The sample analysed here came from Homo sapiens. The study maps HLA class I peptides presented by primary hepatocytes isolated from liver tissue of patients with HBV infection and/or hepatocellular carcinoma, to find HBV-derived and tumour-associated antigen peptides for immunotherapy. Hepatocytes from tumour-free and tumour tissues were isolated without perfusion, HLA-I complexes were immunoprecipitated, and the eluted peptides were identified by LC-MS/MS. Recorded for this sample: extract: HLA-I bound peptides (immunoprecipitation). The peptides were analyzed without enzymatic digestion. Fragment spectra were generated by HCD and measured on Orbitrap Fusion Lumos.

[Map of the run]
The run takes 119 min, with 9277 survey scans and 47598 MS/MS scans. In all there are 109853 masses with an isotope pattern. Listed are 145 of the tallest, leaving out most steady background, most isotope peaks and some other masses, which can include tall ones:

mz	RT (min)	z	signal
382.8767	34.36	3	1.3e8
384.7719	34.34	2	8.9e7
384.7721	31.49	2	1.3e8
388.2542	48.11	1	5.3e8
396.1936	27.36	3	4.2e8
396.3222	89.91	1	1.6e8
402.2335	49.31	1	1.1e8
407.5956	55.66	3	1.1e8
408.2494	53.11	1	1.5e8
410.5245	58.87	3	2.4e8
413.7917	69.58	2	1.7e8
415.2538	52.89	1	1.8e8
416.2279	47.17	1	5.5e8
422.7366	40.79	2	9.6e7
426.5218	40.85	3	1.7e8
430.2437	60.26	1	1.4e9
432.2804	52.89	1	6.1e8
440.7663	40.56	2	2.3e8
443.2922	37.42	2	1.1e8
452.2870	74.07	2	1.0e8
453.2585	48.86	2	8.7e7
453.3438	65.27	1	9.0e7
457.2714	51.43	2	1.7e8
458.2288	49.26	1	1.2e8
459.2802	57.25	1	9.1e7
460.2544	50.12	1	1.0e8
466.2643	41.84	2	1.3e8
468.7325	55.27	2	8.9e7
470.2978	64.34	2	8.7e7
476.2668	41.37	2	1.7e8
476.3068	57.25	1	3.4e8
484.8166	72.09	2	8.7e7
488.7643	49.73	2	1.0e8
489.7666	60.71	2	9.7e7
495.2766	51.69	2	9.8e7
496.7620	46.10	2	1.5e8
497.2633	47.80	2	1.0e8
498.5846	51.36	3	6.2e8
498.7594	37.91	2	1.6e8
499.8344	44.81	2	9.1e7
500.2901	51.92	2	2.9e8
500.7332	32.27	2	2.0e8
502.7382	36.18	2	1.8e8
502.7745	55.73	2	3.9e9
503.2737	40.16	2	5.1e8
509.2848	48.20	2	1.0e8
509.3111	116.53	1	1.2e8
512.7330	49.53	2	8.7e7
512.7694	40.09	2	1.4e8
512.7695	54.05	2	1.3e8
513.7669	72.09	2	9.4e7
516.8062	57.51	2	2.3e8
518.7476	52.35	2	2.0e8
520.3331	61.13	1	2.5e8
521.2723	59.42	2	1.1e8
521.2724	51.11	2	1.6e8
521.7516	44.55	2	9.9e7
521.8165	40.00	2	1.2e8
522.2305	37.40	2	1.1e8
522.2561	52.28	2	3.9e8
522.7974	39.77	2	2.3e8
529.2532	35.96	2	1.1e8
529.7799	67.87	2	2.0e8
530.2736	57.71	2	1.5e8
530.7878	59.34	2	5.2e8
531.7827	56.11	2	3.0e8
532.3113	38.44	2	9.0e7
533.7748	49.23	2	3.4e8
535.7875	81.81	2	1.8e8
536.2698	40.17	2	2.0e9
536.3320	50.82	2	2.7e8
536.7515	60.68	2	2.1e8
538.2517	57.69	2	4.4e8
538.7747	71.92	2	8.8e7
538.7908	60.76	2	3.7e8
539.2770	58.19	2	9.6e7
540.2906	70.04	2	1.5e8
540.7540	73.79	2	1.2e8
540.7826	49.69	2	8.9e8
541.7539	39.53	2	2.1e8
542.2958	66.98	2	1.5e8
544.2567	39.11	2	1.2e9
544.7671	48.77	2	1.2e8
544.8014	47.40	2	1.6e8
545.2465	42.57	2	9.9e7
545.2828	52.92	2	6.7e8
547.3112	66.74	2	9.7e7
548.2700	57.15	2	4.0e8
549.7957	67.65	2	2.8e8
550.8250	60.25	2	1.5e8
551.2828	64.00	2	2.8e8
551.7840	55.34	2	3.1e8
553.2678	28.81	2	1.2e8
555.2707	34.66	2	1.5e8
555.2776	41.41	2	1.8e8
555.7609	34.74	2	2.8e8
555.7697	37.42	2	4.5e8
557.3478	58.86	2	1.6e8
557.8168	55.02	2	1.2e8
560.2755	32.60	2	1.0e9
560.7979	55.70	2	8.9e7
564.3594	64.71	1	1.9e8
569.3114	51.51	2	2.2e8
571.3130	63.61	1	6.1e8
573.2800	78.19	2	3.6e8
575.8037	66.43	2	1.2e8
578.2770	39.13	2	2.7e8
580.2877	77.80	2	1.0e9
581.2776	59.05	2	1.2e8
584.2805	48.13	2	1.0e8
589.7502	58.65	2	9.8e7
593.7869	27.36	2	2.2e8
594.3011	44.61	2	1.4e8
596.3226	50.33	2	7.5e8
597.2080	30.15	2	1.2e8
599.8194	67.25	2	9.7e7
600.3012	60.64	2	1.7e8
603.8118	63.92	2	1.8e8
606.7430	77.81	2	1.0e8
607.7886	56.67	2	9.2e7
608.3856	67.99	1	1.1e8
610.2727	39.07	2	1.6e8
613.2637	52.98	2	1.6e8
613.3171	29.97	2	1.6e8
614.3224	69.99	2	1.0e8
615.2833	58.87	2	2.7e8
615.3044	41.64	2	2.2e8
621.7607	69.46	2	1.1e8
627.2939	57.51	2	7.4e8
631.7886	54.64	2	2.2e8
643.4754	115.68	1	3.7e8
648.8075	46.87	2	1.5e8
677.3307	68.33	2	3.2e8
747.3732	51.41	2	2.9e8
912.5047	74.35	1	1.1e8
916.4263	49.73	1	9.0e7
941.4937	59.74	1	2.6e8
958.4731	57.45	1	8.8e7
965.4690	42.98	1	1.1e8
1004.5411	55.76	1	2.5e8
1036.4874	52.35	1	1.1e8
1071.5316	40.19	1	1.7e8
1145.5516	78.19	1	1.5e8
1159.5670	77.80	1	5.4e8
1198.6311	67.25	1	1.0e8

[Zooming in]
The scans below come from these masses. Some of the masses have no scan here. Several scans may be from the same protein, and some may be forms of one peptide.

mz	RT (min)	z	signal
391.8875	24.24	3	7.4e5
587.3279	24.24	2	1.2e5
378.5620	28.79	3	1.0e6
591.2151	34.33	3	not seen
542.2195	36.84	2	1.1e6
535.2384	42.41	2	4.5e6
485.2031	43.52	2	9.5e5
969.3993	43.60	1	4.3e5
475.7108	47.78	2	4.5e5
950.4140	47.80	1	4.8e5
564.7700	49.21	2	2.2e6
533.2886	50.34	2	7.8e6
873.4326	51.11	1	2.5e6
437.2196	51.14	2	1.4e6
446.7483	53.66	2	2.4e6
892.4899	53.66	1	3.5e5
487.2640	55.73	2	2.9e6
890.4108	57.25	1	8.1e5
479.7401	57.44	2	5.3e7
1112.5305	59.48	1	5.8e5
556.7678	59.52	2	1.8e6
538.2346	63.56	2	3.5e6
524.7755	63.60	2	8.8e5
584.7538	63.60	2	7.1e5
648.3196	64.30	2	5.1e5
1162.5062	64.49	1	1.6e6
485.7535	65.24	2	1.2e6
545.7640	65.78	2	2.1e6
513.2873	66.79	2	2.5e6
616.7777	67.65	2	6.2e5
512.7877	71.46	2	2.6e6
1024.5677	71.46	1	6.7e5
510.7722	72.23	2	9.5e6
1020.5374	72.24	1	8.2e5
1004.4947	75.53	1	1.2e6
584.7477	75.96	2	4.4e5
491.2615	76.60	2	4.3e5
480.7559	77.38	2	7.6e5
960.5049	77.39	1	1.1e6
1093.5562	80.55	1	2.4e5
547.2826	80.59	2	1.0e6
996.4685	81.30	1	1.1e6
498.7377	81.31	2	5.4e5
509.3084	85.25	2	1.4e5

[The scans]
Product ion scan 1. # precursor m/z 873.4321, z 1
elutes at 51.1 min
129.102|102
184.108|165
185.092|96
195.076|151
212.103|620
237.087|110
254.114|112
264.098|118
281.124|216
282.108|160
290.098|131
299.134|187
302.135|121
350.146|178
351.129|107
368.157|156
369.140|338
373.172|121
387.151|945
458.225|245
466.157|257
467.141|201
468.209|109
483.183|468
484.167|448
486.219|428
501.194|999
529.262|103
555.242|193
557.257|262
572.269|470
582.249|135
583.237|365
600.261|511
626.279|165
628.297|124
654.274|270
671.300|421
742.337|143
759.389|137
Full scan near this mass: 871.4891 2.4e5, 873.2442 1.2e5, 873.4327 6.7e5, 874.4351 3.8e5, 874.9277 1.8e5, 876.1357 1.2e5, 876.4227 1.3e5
Putative peptide: NPSSDVAAL
Chance of being right: 0.99
Peaks accounted for:
  759.389 y8
  212.103 b2
  299.134 b3
  501.194 b5
  600.261 b6
  671.300 b7
  742.337 b8
  368.157 b4-H2O
  369.140 b4-NH3
  483.183 b5-H2O
  484.167 b5-NH3
  582.249 b6-H2O
  583.237 b6-NH3
  654.274 b7-NH3
  184.108 a2
  572.269 a6
  185.092 int PS
  290.098 int SSD
  302.135 int SDV
  373.172 int SDVA
  387.151 int PSSD
  486.219 int PSSDV
  557.257 int PSSDVA

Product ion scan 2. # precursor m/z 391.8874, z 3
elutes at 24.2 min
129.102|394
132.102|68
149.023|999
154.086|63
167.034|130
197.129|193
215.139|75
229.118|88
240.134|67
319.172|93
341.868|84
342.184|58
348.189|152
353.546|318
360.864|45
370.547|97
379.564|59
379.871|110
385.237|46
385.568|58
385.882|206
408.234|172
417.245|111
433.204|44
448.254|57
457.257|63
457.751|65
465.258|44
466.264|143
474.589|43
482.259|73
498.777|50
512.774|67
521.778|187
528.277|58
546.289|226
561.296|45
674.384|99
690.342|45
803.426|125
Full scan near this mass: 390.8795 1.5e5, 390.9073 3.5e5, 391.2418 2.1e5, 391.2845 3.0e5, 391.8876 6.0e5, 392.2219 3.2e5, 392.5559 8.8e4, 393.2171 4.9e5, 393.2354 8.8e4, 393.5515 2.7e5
Putative peptide: ELKEKEREL
Chance of being right: 0.99
Peaks accounted for:
  132.102 y1
  417.245 y3
  546.289 y4
  674.384 y5
  803.426 y6
  466.264 y7^2+
  457.257 b7^2+
  521.778 b8^2+
  528.277 y4-H2O
  457.751 y7-NH3^2+
  482.259 b4-H2O
  448.254 b7-H2O^2+
  512.774 b8-H2O^2+
  215.139 a2
  385.882 p-H2O^3+

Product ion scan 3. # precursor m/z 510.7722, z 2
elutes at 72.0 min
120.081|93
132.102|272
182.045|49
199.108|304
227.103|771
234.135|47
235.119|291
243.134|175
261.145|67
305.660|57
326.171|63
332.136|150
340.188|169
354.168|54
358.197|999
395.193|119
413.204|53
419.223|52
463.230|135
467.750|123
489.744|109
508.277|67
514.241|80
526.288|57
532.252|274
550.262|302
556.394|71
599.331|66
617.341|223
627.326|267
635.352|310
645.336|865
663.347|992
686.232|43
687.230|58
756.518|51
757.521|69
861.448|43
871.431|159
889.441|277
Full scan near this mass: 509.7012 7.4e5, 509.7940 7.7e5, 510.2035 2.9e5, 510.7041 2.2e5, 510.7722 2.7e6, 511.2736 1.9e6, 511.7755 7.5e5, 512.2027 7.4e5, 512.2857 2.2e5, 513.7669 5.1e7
Putative peptide: HPDLSIPEL
Chance of being right: 0.99
Peaks accounted for:
  132.102 y1
  261.145 y2
  358.197 y3
  235.119 b2
  463.230 b4
  550.262 b5
  663.347 b6
  889.441 b8
  243.134 y2-H2O
  340.188 y3-H2O
  332.136 b3-H2O
  532.252 b5-H2O
  645.336 b6-H2O
  871.431 b8-H2O
  635.352 a6
  861.448 a8
  199.108 int PE-CO
  227.103 int PE
  326.171 int PDL
  413.204 int PDLS
  526.288 int PDLSI

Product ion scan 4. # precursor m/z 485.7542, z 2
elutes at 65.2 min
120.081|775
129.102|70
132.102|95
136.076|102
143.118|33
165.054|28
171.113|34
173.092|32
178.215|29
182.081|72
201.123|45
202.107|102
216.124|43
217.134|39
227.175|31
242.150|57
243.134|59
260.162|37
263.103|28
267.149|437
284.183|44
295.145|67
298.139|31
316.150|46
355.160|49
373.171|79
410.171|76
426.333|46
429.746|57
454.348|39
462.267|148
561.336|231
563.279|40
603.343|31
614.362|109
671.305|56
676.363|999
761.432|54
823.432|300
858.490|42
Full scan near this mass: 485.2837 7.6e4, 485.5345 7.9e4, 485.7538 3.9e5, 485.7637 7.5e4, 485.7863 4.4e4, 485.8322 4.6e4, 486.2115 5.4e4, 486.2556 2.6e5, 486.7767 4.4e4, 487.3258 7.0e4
Putative peptide: FFDVSRSI
Chance of being right: 0.99
Peaks accounted for:
  132.102 y1
  462.267 y4
  561.336 y5
  676.363 y6
  823.432 y7
  295.145 b2
  410.171 b3
  201.123 y2-H2O
  267.149 a2
  263.103 int FD
  120.081 F immonium

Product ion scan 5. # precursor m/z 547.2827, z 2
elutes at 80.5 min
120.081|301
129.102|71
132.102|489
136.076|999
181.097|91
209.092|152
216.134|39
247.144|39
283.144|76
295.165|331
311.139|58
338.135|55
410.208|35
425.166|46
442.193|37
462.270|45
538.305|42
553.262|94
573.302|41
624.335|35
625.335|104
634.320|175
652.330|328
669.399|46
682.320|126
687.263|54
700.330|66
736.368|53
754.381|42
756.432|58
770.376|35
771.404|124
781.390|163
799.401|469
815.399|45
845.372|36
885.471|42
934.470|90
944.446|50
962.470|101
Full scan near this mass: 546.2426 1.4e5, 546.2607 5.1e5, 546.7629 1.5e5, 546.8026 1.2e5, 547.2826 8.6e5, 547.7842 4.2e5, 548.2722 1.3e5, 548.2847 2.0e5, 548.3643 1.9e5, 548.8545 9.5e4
Putative peptide: [-17.0265]-QPESKVFYL
Chance of being right: 0.99
Peaks accounted for:
  132.102 y1
  295.165 y2
  669.399 y5
  756.432 y6
  885.471 y7
  209.092 b2
  338.135 b3
  425.166 b4
  553.262 b5
  652.330 b6
  799.401 b7
  962.470 b8
  634.320 b6-H2O
  781.390 b7-H2O
  944.446 b8-H2O
  181.097 a2
  624.335 a6
  771.404 a7
  934.470 a8
  216.134 int SK
  247.144 int VF
  283.144 int FY-CO
  311.139 int FY
  410.208 int VFY
  462.270 int SKVF
  538.305 int KVFY
  120.081 F immonium
  136.076 Y immonium

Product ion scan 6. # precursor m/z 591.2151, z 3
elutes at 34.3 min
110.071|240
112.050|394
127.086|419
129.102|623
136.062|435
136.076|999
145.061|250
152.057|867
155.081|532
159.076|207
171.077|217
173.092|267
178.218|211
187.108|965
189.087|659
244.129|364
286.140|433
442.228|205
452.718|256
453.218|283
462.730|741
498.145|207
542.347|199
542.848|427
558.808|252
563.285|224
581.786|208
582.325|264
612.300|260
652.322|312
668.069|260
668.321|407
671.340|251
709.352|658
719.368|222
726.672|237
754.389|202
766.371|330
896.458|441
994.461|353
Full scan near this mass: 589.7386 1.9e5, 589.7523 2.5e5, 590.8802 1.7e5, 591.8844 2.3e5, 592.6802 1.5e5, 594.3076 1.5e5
Putative peptide: none found

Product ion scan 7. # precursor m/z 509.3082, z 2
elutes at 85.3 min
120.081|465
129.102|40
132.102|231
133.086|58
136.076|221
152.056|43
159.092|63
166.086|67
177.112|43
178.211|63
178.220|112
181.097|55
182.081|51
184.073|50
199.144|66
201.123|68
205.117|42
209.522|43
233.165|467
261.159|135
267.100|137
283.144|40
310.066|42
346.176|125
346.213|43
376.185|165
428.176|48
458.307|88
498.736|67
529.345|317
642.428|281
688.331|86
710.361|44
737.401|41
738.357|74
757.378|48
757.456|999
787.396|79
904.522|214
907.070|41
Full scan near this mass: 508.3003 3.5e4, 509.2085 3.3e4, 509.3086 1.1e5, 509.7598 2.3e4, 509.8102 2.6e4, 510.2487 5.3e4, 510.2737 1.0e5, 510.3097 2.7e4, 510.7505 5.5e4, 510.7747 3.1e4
Putative peptide: LFDLALRGL
Chance of being right: 0.99
Peaks accounted for:
  132.102 y1
  458.307 y4
  529.345 y5
  642.428 y6
  757.456 y7
  904.522 y8
  261.159 b2
  376.185 b3
  233.165 a2
  120.081 F immonium

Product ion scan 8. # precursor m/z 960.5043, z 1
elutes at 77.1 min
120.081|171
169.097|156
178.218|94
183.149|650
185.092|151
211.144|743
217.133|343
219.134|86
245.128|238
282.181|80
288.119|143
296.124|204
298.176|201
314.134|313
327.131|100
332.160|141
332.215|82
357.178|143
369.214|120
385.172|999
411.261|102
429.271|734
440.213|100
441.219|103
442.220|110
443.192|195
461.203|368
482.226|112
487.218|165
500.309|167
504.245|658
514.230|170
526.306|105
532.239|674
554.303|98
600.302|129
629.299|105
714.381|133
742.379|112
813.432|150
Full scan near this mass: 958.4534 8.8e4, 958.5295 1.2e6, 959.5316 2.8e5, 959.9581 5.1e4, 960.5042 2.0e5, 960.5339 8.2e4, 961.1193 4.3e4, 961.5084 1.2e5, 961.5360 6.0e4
Putative peptide: FPSEAPISL
Chance of being right: 0.99
Peaks accounted for:
  219.134 y2
  332.215 y3
  429.271 y4
  500.309 y5
  813.432 y8
  245.128 b2
  332.160 b3
  461.203 b4
  532.239 b5
  742.379 b7
  411.261 y4-H2O
  443.192 b4-H2O
  514.230 b5-H2O
  217.133 a2
  504.245 a5
  714.381 a7
  282.181 int API
  288.119 int SEA
  296.124 int PSE-H2O
  298.176 int PIS
  314.134 int PSE
  369.214 int APIS
  385.172 int PSEA
  482.226 int PSEAP
  120.081 F immonium

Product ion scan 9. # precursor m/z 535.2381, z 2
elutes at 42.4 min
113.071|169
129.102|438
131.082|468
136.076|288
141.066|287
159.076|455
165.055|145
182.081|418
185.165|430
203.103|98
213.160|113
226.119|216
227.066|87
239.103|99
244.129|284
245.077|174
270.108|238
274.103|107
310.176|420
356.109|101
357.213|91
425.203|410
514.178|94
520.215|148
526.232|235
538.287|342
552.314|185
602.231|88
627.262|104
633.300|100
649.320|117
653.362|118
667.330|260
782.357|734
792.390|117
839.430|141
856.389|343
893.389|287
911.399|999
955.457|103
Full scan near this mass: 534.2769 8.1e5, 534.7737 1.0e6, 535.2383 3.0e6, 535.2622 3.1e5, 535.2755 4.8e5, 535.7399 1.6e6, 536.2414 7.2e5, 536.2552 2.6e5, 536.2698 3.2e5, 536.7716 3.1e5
Putative peptide: GTEDELDKY
Chance of being right: 0.98
Peaks accounted for:
  182.081 y1
  310.176 y2
  425.203 y3
  538.287 y4
  667.330 y5
  782.357 y6
  911.399 y7
  159.076 b2
  649.320 y5-H2O
  893.389 y7-H2O
  141.066 b2-H2O
  270.108 b3-H2O
  514.178 b5-H2O
  627.262 b6-H2O
  131.082 a2
  526.232 p-H2O^2+
  227.066 int ED-H2O
  244.129 int DK
  245.077 int ED
  357.213 int LDK
  136.076 Y immonium

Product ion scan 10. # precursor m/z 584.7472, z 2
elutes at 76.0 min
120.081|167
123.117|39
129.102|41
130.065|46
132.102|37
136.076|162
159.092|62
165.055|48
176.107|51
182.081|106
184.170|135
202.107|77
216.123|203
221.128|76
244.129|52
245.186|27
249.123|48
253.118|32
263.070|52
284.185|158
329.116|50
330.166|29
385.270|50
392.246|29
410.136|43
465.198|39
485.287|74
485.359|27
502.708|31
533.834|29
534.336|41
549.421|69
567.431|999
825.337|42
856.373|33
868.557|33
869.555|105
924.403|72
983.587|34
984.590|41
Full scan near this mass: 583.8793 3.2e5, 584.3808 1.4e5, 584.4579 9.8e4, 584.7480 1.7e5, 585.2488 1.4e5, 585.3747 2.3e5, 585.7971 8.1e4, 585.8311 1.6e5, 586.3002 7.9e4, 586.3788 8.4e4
Putative peptide: FTSEIFDM[+15.9949]Y
Chance of being right: 0.99
Peaks accounted for:
  182.081 y1
  329.116 y2
  249.123 b2
  465.198 b4
  856.373 y7-CH4SO
  221.128 a2
  120.081 F immonium
  136.076 Y immonium

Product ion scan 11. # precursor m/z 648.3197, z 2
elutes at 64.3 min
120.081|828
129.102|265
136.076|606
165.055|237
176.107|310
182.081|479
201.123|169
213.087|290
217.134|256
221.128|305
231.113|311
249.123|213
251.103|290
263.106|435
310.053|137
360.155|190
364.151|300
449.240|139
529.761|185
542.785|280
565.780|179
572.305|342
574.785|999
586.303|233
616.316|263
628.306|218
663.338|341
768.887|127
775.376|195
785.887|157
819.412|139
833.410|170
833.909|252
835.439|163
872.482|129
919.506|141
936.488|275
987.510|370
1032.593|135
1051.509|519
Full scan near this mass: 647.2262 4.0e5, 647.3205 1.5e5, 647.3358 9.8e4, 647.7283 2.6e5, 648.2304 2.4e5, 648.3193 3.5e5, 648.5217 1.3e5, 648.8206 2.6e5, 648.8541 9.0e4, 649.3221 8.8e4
Putative peptide: FPDTSM[+15.9949]EAIRL
Chance of being right: 0.90
Peaks accounted for:
  835.439 y7
  936.488 y8
  1051.509 y9
  574.785 y10^2+
  360.155 b3
  872.482 y8-CH4SO
  987.510 y9-CH4SO
  542.785 y10-CH4SO^2+
  565.780 y10-H2O^2+
  217.134 a2
  616.316 p-CH4SO^2+
  120.081 F immonium

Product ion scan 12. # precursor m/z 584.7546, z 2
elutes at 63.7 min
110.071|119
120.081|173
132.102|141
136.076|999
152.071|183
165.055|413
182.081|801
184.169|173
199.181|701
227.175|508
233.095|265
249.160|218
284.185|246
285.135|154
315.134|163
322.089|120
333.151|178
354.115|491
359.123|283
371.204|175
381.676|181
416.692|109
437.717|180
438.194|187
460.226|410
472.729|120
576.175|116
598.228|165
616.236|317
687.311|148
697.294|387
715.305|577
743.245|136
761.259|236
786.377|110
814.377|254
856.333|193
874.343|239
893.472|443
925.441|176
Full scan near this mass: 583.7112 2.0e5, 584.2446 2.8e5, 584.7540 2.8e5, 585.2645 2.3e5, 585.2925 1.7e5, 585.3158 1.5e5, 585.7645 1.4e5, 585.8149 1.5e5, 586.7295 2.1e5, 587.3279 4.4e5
Putative peptide: DTDDEGQLLY
Chance of being right: 0.90
Peaks accounted for:
  182.081 y1
  576.175 b5
  761.259 b7
  874.343 b8
  743.245 b7-H2O
  856.333 b8-H2O
  136.076 Y immonium

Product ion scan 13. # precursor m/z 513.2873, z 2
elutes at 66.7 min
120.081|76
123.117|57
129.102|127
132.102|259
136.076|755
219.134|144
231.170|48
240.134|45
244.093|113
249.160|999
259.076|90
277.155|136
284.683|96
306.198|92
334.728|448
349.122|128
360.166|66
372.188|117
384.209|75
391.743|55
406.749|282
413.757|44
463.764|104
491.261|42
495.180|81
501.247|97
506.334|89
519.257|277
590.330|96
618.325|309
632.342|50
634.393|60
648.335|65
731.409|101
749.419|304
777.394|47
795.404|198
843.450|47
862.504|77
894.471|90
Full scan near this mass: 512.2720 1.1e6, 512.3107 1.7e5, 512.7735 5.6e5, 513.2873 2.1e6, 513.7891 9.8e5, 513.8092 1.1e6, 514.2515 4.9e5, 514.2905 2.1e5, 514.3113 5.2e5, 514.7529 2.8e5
Putative peptide: YIDQKFVL
Chance of being right: 0.99
Peaks accounted for:
  132.102 y1
  231.170 y2
  506.334 y4
  634.393 y5
  749.419 y6
  862.504 y7
  277.155 b2
  648.335 b5
  795.404 b6
  894.471 b7
  731.409 y6-H2O
  777.394 b6-H2O
  249.160 a2
  244.093 int DQ
  372.188 int DQK
  519.257 int DQKF
  120.081 F immonium
  136.076 Y immonium

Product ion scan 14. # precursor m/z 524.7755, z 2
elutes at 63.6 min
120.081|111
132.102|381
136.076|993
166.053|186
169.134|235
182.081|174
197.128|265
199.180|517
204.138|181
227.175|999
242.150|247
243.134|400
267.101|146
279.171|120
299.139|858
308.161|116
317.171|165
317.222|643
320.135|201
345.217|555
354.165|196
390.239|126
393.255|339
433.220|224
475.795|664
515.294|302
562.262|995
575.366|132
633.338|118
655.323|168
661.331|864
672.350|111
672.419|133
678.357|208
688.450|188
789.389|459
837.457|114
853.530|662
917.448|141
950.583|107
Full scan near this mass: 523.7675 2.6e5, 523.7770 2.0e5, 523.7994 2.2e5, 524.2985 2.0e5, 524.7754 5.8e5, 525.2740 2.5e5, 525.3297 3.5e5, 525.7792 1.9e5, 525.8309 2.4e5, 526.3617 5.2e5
Putative peptide: [-17.0265]-QAHLEVQQL
Chance of being right: 0.99
Peaks accounted for:
  132.102 y1
  320.135 b3
  433.220 b4
  562.262 b5
  661.331 b6
  789.389 b7
  917.448 b8
  242.150 y2-H2O
  243.134 y2-NH3
  633.338 a6
Another precursor seems to contribute: VPPKLHVLF (2+, m/z 525.33): b2 197.128, y2 279.171, y4 515.294, b6 672.419, y7 853.530, y8 950.583

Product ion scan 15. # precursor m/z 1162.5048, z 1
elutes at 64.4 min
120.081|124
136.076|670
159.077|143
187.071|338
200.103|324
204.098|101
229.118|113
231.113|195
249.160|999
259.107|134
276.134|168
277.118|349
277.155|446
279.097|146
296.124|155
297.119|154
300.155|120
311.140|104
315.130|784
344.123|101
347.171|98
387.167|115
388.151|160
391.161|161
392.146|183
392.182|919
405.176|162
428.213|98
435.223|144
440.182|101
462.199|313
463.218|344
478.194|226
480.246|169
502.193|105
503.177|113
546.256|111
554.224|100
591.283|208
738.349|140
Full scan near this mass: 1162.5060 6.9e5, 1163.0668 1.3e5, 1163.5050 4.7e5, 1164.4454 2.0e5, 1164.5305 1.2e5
Putative peptide: YIDAQFENY
Chance of being right: 0.99
Peaks accounted for:
  296.124 y2
  277.155 b2
  392.182 b3
  463.218 b4
  591.283 b5
  738.349 b6
  554.224 y4-H2O
  249.160 a2
  435.223 a4
  159.077 int DA-CO
  187.071 int DA
  200.103 int AQ
  229.118 int ID
  259.107 int FE-H2O
  276.134 int QF
  277.118 int FE
  300.155 int IDA
  315.130 int DAQ
  347.171 int AQF
  387.167 int QFE-H2O
  391.161 int FEN
  405.176 int QFE
  428.213 int IDAQ
  462.199 int DAQF
  120.081 F immonium
  136.076 Y immonium

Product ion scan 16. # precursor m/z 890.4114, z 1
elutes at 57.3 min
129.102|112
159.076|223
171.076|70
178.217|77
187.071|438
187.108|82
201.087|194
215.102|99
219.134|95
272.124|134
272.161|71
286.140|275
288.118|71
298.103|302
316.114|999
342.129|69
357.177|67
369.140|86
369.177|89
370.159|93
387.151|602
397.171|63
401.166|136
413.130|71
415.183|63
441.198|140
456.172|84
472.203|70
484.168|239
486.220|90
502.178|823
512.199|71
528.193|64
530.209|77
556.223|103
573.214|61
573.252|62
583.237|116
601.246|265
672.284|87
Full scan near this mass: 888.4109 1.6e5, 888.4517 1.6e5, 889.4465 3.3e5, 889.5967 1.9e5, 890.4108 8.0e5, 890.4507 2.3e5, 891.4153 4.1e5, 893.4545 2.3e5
Putative peptide: DAEADVASL
Chance of being right: 0.95
Peaks accounted for:
  219.134 y2
  187.071 b2
  316.114 b3
  387.151 b4
  502.178 b5
  601.246 b6
  672.284 b7
  272.161 y3-H2O
  369.140 b4-H2O
  484.168 b5-H2O
  583.237 b6-H2O
  159.076 a2
  288.118 a3
  573.252 a6
  187.108 int DV-CO
  201.087 int AE
  215.102 int DV
  272.124 int AEA
  286.140 int ADV
  357.177 int ADVA
  415.183 int EADV

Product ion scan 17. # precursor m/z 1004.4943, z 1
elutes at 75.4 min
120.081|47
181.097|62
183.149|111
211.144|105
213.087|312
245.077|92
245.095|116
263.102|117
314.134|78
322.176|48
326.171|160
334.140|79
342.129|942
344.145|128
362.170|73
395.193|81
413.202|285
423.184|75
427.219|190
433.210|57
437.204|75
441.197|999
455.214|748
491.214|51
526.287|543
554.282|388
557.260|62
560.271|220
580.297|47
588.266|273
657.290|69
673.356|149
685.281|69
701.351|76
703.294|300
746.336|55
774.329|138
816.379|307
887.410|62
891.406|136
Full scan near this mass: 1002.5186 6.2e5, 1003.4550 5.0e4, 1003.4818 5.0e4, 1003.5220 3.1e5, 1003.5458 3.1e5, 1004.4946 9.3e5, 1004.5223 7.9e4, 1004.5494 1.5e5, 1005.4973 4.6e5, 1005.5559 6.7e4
Putative peptide: IPDEVFDAV
Chance of being right: 0.99
Peaks accounted for:
  891.406 y8
  211.144 b2
  326.171 b3
  455.214 b4
  554.282 b5
  701.351 b6
  816.379 b7
  887.410 b8
  433.210 y4-H2O
  437.204 b4-H2O
  183.149 a2
  427.219 a4
  526.287 a5
  673.356 a6
  334.140 int FDA
  342.129 int PDE
  344.145 int DEV
  362.170 int VFD
  441.197 int PDEV
  491.214 int DEVF
  588.266 int PDEVF
  703.294 int PDEVFD
  120.081 F immonium

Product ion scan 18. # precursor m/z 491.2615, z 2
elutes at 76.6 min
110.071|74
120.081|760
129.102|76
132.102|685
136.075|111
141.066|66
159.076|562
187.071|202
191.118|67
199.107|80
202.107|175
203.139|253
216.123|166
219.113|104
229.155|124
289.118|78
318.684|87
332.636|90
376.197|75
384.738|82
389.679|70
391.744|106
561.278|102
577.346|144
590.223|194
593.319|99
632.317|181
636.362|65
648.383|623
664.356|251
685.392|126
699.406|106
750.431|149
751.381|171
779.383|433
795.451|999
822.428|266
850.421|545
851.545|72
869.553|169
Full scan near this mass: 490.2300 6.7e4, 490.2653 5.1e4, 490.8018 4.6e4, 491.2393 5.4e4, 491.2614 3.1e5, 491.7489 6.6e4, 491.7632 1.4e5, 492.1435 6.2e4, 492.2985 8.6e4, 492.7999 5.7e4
Putative peptide: DAFARAFAL
Chance of being right: 0.99
Peaks accounted for:
  132.102 y1
  203.139 y2
  577.346 y5
  648.383 y6
  795.451 y7
  187.071 b2
  561.278 b5
  632.317 b6
  779.383 b7
  850.421 b8
  159.076 a2
  822.428 a8
  191.118 int AF-CO
  219.113 int AF
  120.081 F immonium

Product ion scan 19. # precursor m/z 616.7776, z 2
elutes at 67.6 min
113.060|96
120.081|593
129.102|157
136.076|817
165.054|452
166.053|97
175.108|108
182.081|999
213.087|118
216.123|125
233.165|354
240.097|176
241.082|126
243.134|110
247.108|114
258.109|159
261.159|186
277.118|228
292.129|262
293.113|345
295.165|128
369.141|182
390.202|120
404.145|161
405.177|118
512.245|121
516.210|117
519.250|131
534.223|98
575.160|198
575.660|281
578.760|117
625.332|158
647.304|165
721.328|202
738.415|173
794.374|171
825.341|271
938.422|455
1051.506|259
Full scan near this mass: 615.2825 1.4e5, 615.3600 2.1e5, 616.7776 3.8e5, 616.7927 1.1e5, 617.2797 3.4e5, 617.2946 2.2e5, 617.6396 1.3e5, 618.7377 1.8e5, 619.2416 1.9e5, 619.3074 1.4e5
Putative peptide: FIEEQFEQY
Chance of being right: 0.99
Peaks accounted for:
  182.081 y1
  261.159 b2
  390.202 b3
  519.250 b4
  647.304 b5
  794.374 b6
  292.129 y2-H2O
  293.113 y2-NH3
  825.341 y6-H2O
  233.165 a2
  240.097 int EQ-H2O
  243.134 int IE
  258.109 int EQ
  277.118 int FE
  405.177 int EQF
  534.223 int EEQF
  120.081 F immonium
  136.076 Y immonium

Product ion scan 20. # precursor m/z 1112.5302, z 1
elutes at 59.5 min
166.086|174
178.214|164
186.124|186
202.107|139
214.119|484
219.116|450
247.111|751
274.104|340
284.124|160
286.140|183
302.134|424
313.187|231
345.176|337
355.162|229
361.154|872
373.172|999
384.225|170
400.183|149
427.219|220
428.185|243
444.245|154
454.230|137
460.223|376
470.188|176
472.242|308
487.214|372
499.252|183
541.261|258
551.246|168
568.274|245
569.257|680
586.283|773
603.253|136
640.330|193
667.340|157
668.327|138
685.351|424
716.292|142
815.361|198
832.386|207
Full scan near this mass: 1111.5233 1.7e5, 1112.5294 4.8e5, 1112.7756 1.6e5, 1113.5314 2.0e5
Putative peptide: VSDAVNVM[+15.9949]VY
Chance of being right: 0.99
Peaks accounted for:
  428.185 y3
  302.134 b3
  373.172 b4
  472.242 b5
  586.283 b6
  685.351 b7
  832.386 b8
  454.230 b5-H2O
  568.274 b6-H2O
  569.257 b6-NH3
  667.340 b7-H2O
  668.327 b7-NH3
  815.361 b8-NH3
  345.176 a4
  444.245 a5
  186.124 int VN-CO
  214.119 int VN
  219.116 int VM[+15.9949]-CO
  247.111 int VM[+15.9949]
  274.104 int SDA
  286.140 int DAV
  313.187 int VNV
  361.154 int NVM[+15.9949]
  384.225 int AVNV
  400.183 int DAVN
  460.223 int VNVM[+15.9949]

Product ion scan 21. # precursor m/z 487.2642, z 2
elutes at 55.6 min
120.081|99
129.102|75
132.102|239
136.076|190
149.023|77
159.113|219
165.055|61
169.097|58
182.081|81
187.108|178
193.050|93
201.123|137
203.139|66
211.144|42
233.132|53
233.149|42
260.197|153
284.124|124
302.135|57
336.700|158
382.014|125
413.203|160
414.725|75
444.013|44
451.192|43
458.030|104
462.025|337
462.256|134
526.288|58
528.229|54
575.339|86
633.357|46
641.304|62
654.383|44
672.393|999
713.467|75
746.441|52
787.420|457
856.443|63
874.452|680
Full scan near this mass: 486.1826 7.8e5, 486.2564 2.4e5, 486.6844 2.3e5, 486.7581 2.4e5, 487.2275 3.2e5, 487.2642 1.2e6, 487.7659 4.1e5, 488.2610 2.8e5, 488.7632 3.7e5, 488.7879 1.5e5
Putative peptide: VSDPLSDLK
Chance of being right: 0.99
Peaks accounted for:
  260.197 y2
  462.256 y4
  575.339 y5
  672.393 y6
  336.700 y6^2+
  787.420 y7
  874.452 y8
  187.108 b2
  302.135 b3
  129.102 y1-H2O
  654.383 y6-H2O
  856.443 y8-H2O
  169.097 b2-H2O
  284.124 b3-H2O
  159.113 a2
  201.123 int LS
  211.144 int PL
  413.203 int SDPL
  526.288 int PLSDL

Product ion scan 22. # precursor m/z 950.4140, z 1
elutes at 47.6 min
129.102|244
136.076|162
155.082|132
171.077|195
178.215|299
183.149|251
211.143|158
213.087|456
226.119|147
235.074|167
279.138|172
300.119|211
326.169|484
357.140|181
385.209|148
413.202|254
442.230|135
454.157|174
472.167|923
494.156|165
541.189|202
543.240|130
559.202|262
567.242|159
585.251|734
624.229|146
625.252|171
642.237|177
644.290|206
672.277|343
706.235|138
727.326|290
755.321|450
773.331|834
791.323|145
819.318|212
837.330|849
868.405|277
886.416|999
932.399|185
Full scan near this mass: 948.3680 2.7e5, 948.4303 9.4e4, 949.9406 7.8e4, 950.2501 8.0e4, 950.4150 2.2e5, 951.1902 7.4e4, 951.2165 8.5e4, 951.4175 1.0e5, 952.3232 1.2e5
Putative peptide: LPDSGDSM[+15.9949]L
Chance of being right: 0.99
Peaks accounted for:
  279.138 y2
  625.252 y6
  837.330 y8
  211.143 b2
  326.169 b3
  413.202 b4
  585.251 b6
  672.277 b7
  819.318 b8
  773.331 y8-CH4SO
  567.242 b6-H2O
  755.321 b8-CH4SO
  183.149 a2
  385.209 a4
  644.290 a7
  791.323 a8
  886.416 p-CH4SO
  932.399 p-H2O
  300.119 int PDS
  357.140 int PDSG
  472.167 int PDSGD
  559.202 int PDSGDS

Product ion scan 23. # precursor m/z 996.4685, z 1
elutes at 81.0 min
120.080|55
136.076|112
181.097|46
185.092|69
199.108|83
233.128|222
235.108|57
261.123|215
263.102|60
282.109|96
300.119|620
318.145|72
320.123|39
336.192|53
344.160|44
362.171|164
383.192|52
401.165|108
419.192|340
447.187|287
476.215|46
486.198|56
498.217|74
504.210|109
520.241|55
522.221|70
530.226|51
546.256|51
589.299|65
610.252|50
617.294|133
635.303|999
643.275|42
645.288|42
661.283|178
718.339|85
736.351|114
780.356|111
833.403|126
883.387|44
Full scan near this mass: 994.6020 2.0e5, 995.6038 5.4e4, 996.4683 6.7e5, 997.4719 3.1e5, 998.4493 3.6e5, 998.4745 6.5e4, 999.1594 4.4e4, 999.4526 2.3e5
Putative peptide: YPTPSDFGL
Chance of being right: 0.99
Peaks accounted for:
  336.192 y3
  635.303 y6
  736.351 y7
  833.403 y8
  261.123 b2
  362.171 b3
  546.256 b5
  661.283 b6
  520.241 y5-H2O
  617.294 y6-H2O
  718.339 y7-H2O
  643.275 b6-H2O
  233.128 a2
  181.097 int PT-H2O
  185.092 int PS
  199.108 int PT
  235.108 int DF-CO
  263.102 int DF
  282.109 int PSD-H2O
  300.119 int PSD
  320.123 int DFG
  383.192 int PTPS
  401.165 int TPSD
  447.187 int PSDF
  498.217 int PTPSD
  504.210 int PSDFG
  645.288 int PTPSDF
  120.080 F immonium
  136.076 Y immonium

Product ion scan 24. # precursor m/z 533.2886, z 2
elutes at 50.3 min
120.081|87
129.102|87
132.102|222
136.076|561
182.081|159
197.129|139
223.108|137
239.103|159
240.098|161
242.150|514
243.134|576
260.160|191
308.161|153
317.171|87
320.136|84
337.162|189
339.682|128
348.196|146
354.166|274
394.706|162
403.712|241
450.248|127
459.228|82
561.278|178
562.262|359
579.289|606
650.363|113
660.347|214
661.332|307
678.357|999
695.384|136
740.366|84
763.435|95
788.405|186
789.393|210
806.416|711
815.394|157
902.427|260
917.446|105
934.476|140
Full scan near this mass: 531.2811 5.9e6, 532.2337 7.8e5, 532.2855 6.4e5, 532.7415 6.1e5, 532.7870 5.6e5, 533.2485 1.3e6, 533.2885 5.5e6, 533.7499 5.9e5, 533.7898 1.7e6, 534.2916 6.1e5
Against scan 14, this peptide measures about 17.03 Da heavier. The peaks in common include that scan's y1. Shifted by that mass: scan 14's b3 to 337.162, b4 to 450.248, b5 to 579.289, b6 to 678.357, b7 to 806.416.
Putative peptide: QAHLEVQQL
Chance of being right: 0.99
Peaks accounted for:
  132.102 y1
  260.160 y2
  337.162 b3
  450.248 b4
  579.289 b5
  678.357 b6
  339.682 b6^2+
  806.416 b7
  403.712 b7^2+
  934.476 b8
  242.150 y2-H2O
  243.134 y2-NH3
  320.136 b3-NH3
  561.278 b5-H2O
  562.262 b5-NH3
  660.347 b6-H2O
  661.332 b6-NH3
  788.405 b7-H2O
  789.393 b7-NH3
  394.706 b7-H2O^2+
  917.446 b8-NH3
  459.228 b8-NH3^2+
  650.363 a6

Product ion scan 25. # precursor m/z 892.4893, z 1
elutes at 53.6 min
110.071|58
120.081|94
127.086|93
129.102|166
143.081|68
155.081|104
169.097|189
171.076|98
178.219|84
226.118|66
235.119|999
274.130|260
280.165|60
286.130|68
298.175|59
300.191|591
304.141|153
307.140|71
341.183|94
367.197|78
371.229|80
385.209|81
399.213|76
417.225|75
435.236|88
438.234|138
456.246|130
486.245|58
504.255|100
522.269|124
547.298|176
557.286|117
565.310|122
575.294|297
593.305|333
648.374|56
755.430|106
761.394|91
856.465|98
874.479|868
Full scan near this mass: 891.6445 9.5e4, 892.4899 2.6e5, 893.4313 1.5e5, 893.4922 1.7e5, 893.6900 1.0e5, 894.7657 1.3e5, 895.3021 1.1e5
Putative peptide: HPSLSAPAL
Chance of being right: 0.99
Peaks accounted for:
  300.191 y3
  371.229 y4
  755.430 y8
  235.119 b2
  435.236 b4
  522.269 b5
  593.305 b6
  761.394 b8
  417.225 b4-H2O
  504.255 b5-H2O
  575.294 b6-H2O
  565.310 a6
  874.479 p-H2O
  169.097 int AP
  280.165 int PSL-H2O
  298.175 int PSL
  385.209 int PSLS
  456.246 int PSLSA
  110.071 H immonium

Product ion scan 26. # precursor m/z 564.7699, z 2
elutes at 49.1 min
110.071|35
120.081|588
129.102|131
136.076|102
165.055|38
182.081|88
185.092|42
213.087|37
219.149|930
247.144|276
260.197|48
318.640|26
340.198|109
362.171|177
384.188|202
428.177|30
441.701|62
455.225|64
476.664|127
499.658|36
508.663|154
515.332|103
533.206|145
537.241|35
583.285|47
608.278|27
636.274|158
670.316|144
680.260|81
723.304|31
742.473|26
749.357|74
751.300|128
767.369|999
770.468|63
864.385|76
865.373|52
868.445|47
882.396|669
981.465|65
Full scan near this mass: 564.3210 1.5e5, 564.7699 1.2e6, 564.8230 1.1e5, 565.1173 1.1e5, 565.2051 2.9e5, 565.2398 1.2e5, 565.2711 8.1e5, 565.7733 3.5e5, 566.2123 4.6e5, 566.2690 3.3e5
Putative peptide: FVDPSQDHAL
Chance of being right: 0.99
Peaks accounted for:
  340.198 y3
  455.225 y4
  583.285 y5
  670.316 y6
  767.369 y7
  384.188 y7^2+
  882.396 y8
  441.701 y8^2+
  981.465 y9
  247.144 b2
  362.171 b3
  749.357 y7-H2O
  864.385 y8-H2O
  865.373 y8-NH3
  219.149 a2
  185.092 int PS
  213.087 int DP
  428.177 int DPSQ
  636.274 int PSQDHA
  110.071 H immonium
  120.081 F immonium

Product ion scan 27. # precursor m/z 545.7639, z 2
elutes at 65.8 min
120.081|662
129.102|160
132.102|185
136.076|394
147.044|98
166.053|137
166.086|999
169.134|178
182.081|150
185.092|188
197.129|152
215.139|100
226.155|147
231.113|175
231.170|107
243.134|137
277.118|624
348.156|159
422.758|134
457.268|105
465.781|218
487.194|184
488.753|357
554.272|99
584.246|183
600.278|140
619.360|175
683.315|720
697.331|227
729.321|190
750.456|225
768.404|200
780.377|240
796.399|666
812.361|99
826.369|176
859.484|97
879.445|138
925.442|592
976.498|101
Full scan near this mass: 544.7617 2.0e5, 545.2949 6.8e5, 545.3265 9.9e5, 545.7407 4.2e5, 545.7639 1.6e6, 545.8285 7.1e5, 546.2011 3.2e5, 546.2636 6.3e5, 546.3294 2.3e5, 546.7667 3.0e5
Putative peptide: VPHGYEIEF
Chance of being right: 0.99
Peaks accounted for:
  166.086 y1
  197.129 b2
  554.272 b5
  683.315 b6
  796.399 b7
  925.442 b8
  277.118 y2-H2O
  169.134 a2
  768.404 a7
  215.139 int EI-CO
  243.134 int EI
  487.194 int HGYE
  584.246 int PHGYE
  697.331 int PHGYEI
  120.081 F immonium
  136.076 Y immonium

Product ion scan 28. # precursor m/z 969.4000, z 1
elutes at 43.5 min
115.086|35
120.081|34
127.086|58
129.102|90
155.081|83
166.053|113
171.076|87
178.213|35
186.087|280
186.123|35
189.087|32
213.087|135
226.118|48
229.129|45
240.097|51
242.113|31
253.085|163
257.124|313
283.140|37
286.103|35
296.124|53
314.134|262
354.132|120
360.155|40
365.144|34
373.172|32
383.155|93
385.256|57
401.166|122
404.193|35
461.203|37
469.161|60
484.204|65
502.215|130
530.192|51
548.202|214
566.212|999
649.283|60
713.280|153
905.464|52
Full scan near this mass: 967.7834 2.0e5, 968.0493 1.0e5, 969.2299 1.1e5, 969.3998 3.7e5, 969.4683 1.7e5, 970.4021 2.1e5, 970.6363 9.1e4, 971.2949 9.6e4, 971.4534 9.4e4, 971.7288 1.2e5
Putative peptide: NAAFPDTSM[+15.9949]
Chance of being right: 0.99
Peaks accounted for:
  166.053 y1
  253.085 y2
  354.132 y3
  469.161 y4
  566.212 y5
  713.280 y6
  186.087 b2
  257.124 b3
  404.193 b4
  189.087 y2-CH4SO
  502.215 y5-CH4SO
  548.202 y5-H2O
  649.283 y6-CH4SO
  229.129 a3
  213.087 int PD
  296.124 int PDT-H2O
  314.134 int PDT
  360.155 int FPD
  401.166 int PDTS
  461.203 int FPDT
  120.081 F immonium

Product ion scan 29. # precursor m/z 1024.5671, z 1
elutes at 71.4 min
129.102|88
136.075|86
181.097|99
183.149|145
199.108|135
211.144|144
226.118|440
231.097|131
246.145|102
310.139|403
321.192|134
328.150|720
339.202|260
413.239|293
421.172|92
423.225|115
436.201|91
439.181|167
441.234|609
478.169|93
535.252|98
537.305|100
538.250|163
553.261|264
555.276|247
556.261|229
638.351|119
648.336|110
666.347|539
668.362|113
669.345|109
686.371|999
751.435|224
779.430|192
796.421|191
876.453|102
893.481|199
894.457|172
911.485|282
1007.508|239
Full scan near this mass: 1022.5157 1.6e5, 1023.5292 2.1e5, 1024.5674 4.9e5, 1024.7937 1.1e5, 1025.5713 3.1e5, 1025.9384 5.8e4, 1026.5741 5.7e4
Putative peptide: LPQPTEINL
Chance of being right: 0.99
Peaks accounted for:
  246.145 y2
  686.371 y6
  911.485 y8
  211.144 b2
  339.202 b3
  537.305 b5
  666.347 b6
  779.430 b7
  893.481 b8
  668.362 y6-H2O
  669.345 y6-NH3
  796.421 y7-H2O
  894.457 y8-NH3
  648.336 b6-H2O
  876.453 b8-NH3
  183.149 a2
  638.351 a6
  751.435 a7
  181.097 int PT-H2O
  199.108 int PT
  226.118 int PQ
  231.097 int TE
  310.139 int PTE-H2O
  328.150 int PTE
  441.234 int PTEI
  553.261 int PQPTE
  555.276 int PTEIN

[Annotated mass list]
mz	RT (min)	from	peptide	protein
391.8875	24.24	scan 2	ELKEKEREL	SEPTIN8
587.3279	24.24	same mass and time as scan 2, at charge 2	ELKEKEREL	SEPTIN8
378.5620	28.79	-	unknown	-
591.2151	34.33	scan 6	unknown	-
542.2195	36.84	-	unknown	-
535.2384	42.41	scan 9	GTEDELDKY	TPM1 (or a close relative)
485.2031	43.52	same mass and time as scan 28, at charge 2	NAAFPDTSM[+15.9949]	ARFGEF1 (or a close relative)
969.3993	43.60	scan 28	NAAFPDTSM[+15.9949]	ARFGEF1 (or a close relative)
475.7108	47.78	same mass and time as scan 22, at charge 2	LPDSGDSM[+15.9949]L	CEP192
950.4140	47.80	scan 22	LPDSGDSM[+15.9949]L	CEP192
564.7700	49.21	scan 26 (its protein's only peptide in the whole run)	FVDPSQDHAL	AFDN (rests on one peptide)
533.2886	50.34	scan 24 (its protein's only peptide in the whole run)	QAHLEVQQL	ODF2 (rests on one peptide)
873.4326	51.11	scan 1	NPSSDVAAL	ANXA1
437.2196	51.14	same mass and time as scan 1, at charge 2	NPSSDVAAL	ANXA1
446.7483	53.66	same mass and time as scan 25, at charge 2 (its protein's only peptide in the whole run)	HPSLSAPAL	CRTC2 (rests on one peptide)
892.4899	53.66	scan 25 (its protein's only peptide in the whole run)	HPSLSAPAL	CRTC2 (rests on one peptide)
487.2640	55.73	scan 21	VSDPLSDLK	PPP2R5C (or a close relative)
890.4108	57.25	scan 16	DAEADVASL	TPM1 (or a close relative)
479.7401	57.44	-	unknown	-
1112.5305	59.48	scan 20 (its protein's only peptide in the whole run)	VSDAVNVM[+15.9949]VY	KDM3B (rests on one peptide)
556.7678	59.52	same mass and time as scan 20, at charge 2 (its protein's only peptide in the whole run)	VSDAVNVM[+15.9949]VY	KDM3B (rests on one peptide)
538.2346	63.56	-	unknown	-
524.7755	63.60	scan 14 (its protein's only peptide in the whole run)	[-17.0265]-QAHLEVQQL	ODF2 (rests on one peptide)
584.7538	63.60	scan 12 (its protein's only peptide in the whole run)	DTDDEGQLLY	KCNB1 (rests on one peptide)
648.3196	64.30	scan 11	FPDTSM[+15.9949]EAIRL	ARFGEF1 (or a close relative)
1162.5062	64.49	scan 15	YIDAQFENY	SEPTIN8
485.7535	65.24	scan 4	FFDVSRSI	GGCX
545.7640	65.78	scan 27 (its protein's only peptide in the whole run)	VPHGYEIEF	ACHE (rests on one peptide)
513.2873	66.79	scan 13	YIDQKFVL	PPP2R5C (or a close relative)
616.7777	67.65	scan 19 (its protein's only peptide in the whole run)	FIEEQFEQY	SEPTIN1 (rests on one peptide)
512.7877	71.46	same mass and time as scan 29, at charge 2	LPQPTEINL	MTRF1L
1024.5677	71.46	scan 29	LPQPTEINL	MTRF1L
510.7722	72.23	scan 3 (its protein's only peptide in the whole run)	HPDLSIPEL	AFM (rests on one peptide)
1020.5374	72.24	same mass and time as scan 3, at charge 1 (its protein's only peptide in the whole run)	HPDLSIPEL	AFM (rests on one peptide)
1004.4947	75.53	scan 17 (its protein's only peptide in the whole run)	IPDEVFDAV	LRRC40 (rests on one peptide)
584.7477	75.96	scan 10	FTSEIFDM[+15.9949]Y	MTRF1L
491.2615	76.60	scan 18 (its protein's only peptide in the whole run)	DAFARAFAL	MMP9 (rests on one peptide)
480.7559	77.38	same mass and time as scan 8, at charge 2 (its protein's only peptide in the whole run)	FPSEAPISL	TMEM131L (rests on one peptide)
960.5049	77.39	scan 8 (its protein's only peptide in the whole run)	FPSEAPISL	TMEM131L (rests on one peptide)
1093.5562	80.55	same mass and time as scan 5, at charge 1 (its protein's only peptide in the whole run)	[-17.0265]-QPESKVFYL	YWHAB (rests on one peptide)
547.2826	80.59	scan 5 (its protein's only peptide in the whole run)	[-17.0265]-QPESKVFYL	YWHAB (rests on one peptide)
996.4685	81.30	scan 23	YPTPSDFGL	IER5L
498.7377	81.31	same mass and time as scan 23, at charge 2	YPTPSDFGL	IER5L
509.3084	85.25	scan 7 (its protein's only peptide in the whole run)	LFDLALRGL	CYFIP2 (rests on one peptide)

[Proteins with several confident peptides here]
- Scans 2 and 15: 2 peptides of Septin-8 (SEPTIN8, Q92599). These scans cover residues 123-131 and 358-366 of its 483 residues.
- Scans 9 and 16: 2 peptides of Tropomyosin alpha-1 chain (TPM1, P09493). These scans cover residues 52-60 and 80-88 of its 284 residues. Each could also come from a close relative.
- Scans 10 and 29: 2 peptides of Peptide chain release factor 1-like, mitochondrial (MTRF1L, Q9UGC7). These scans cover residues 145-153 and 224-232 of its 380 residues.
- Scans 11 and 28: 2 peptides of Brefeldin A-inhibited guanine nucleotide-exchange protein 1 (ARFGEF1, Q9Y6D6). These scans cover residues 1333-1346 of its 1849 residues. Each could also come from a close relative.
- Scans 13 and 21: 2 peptides of Serine/threonine-protein phosphatase 2A 56 kDa regulatory subunit gamma isoform (PPP2R5C, Q13362). These scans cover residues 56-64 and 158-165 of its 524 residues. Each could also come from a close relative.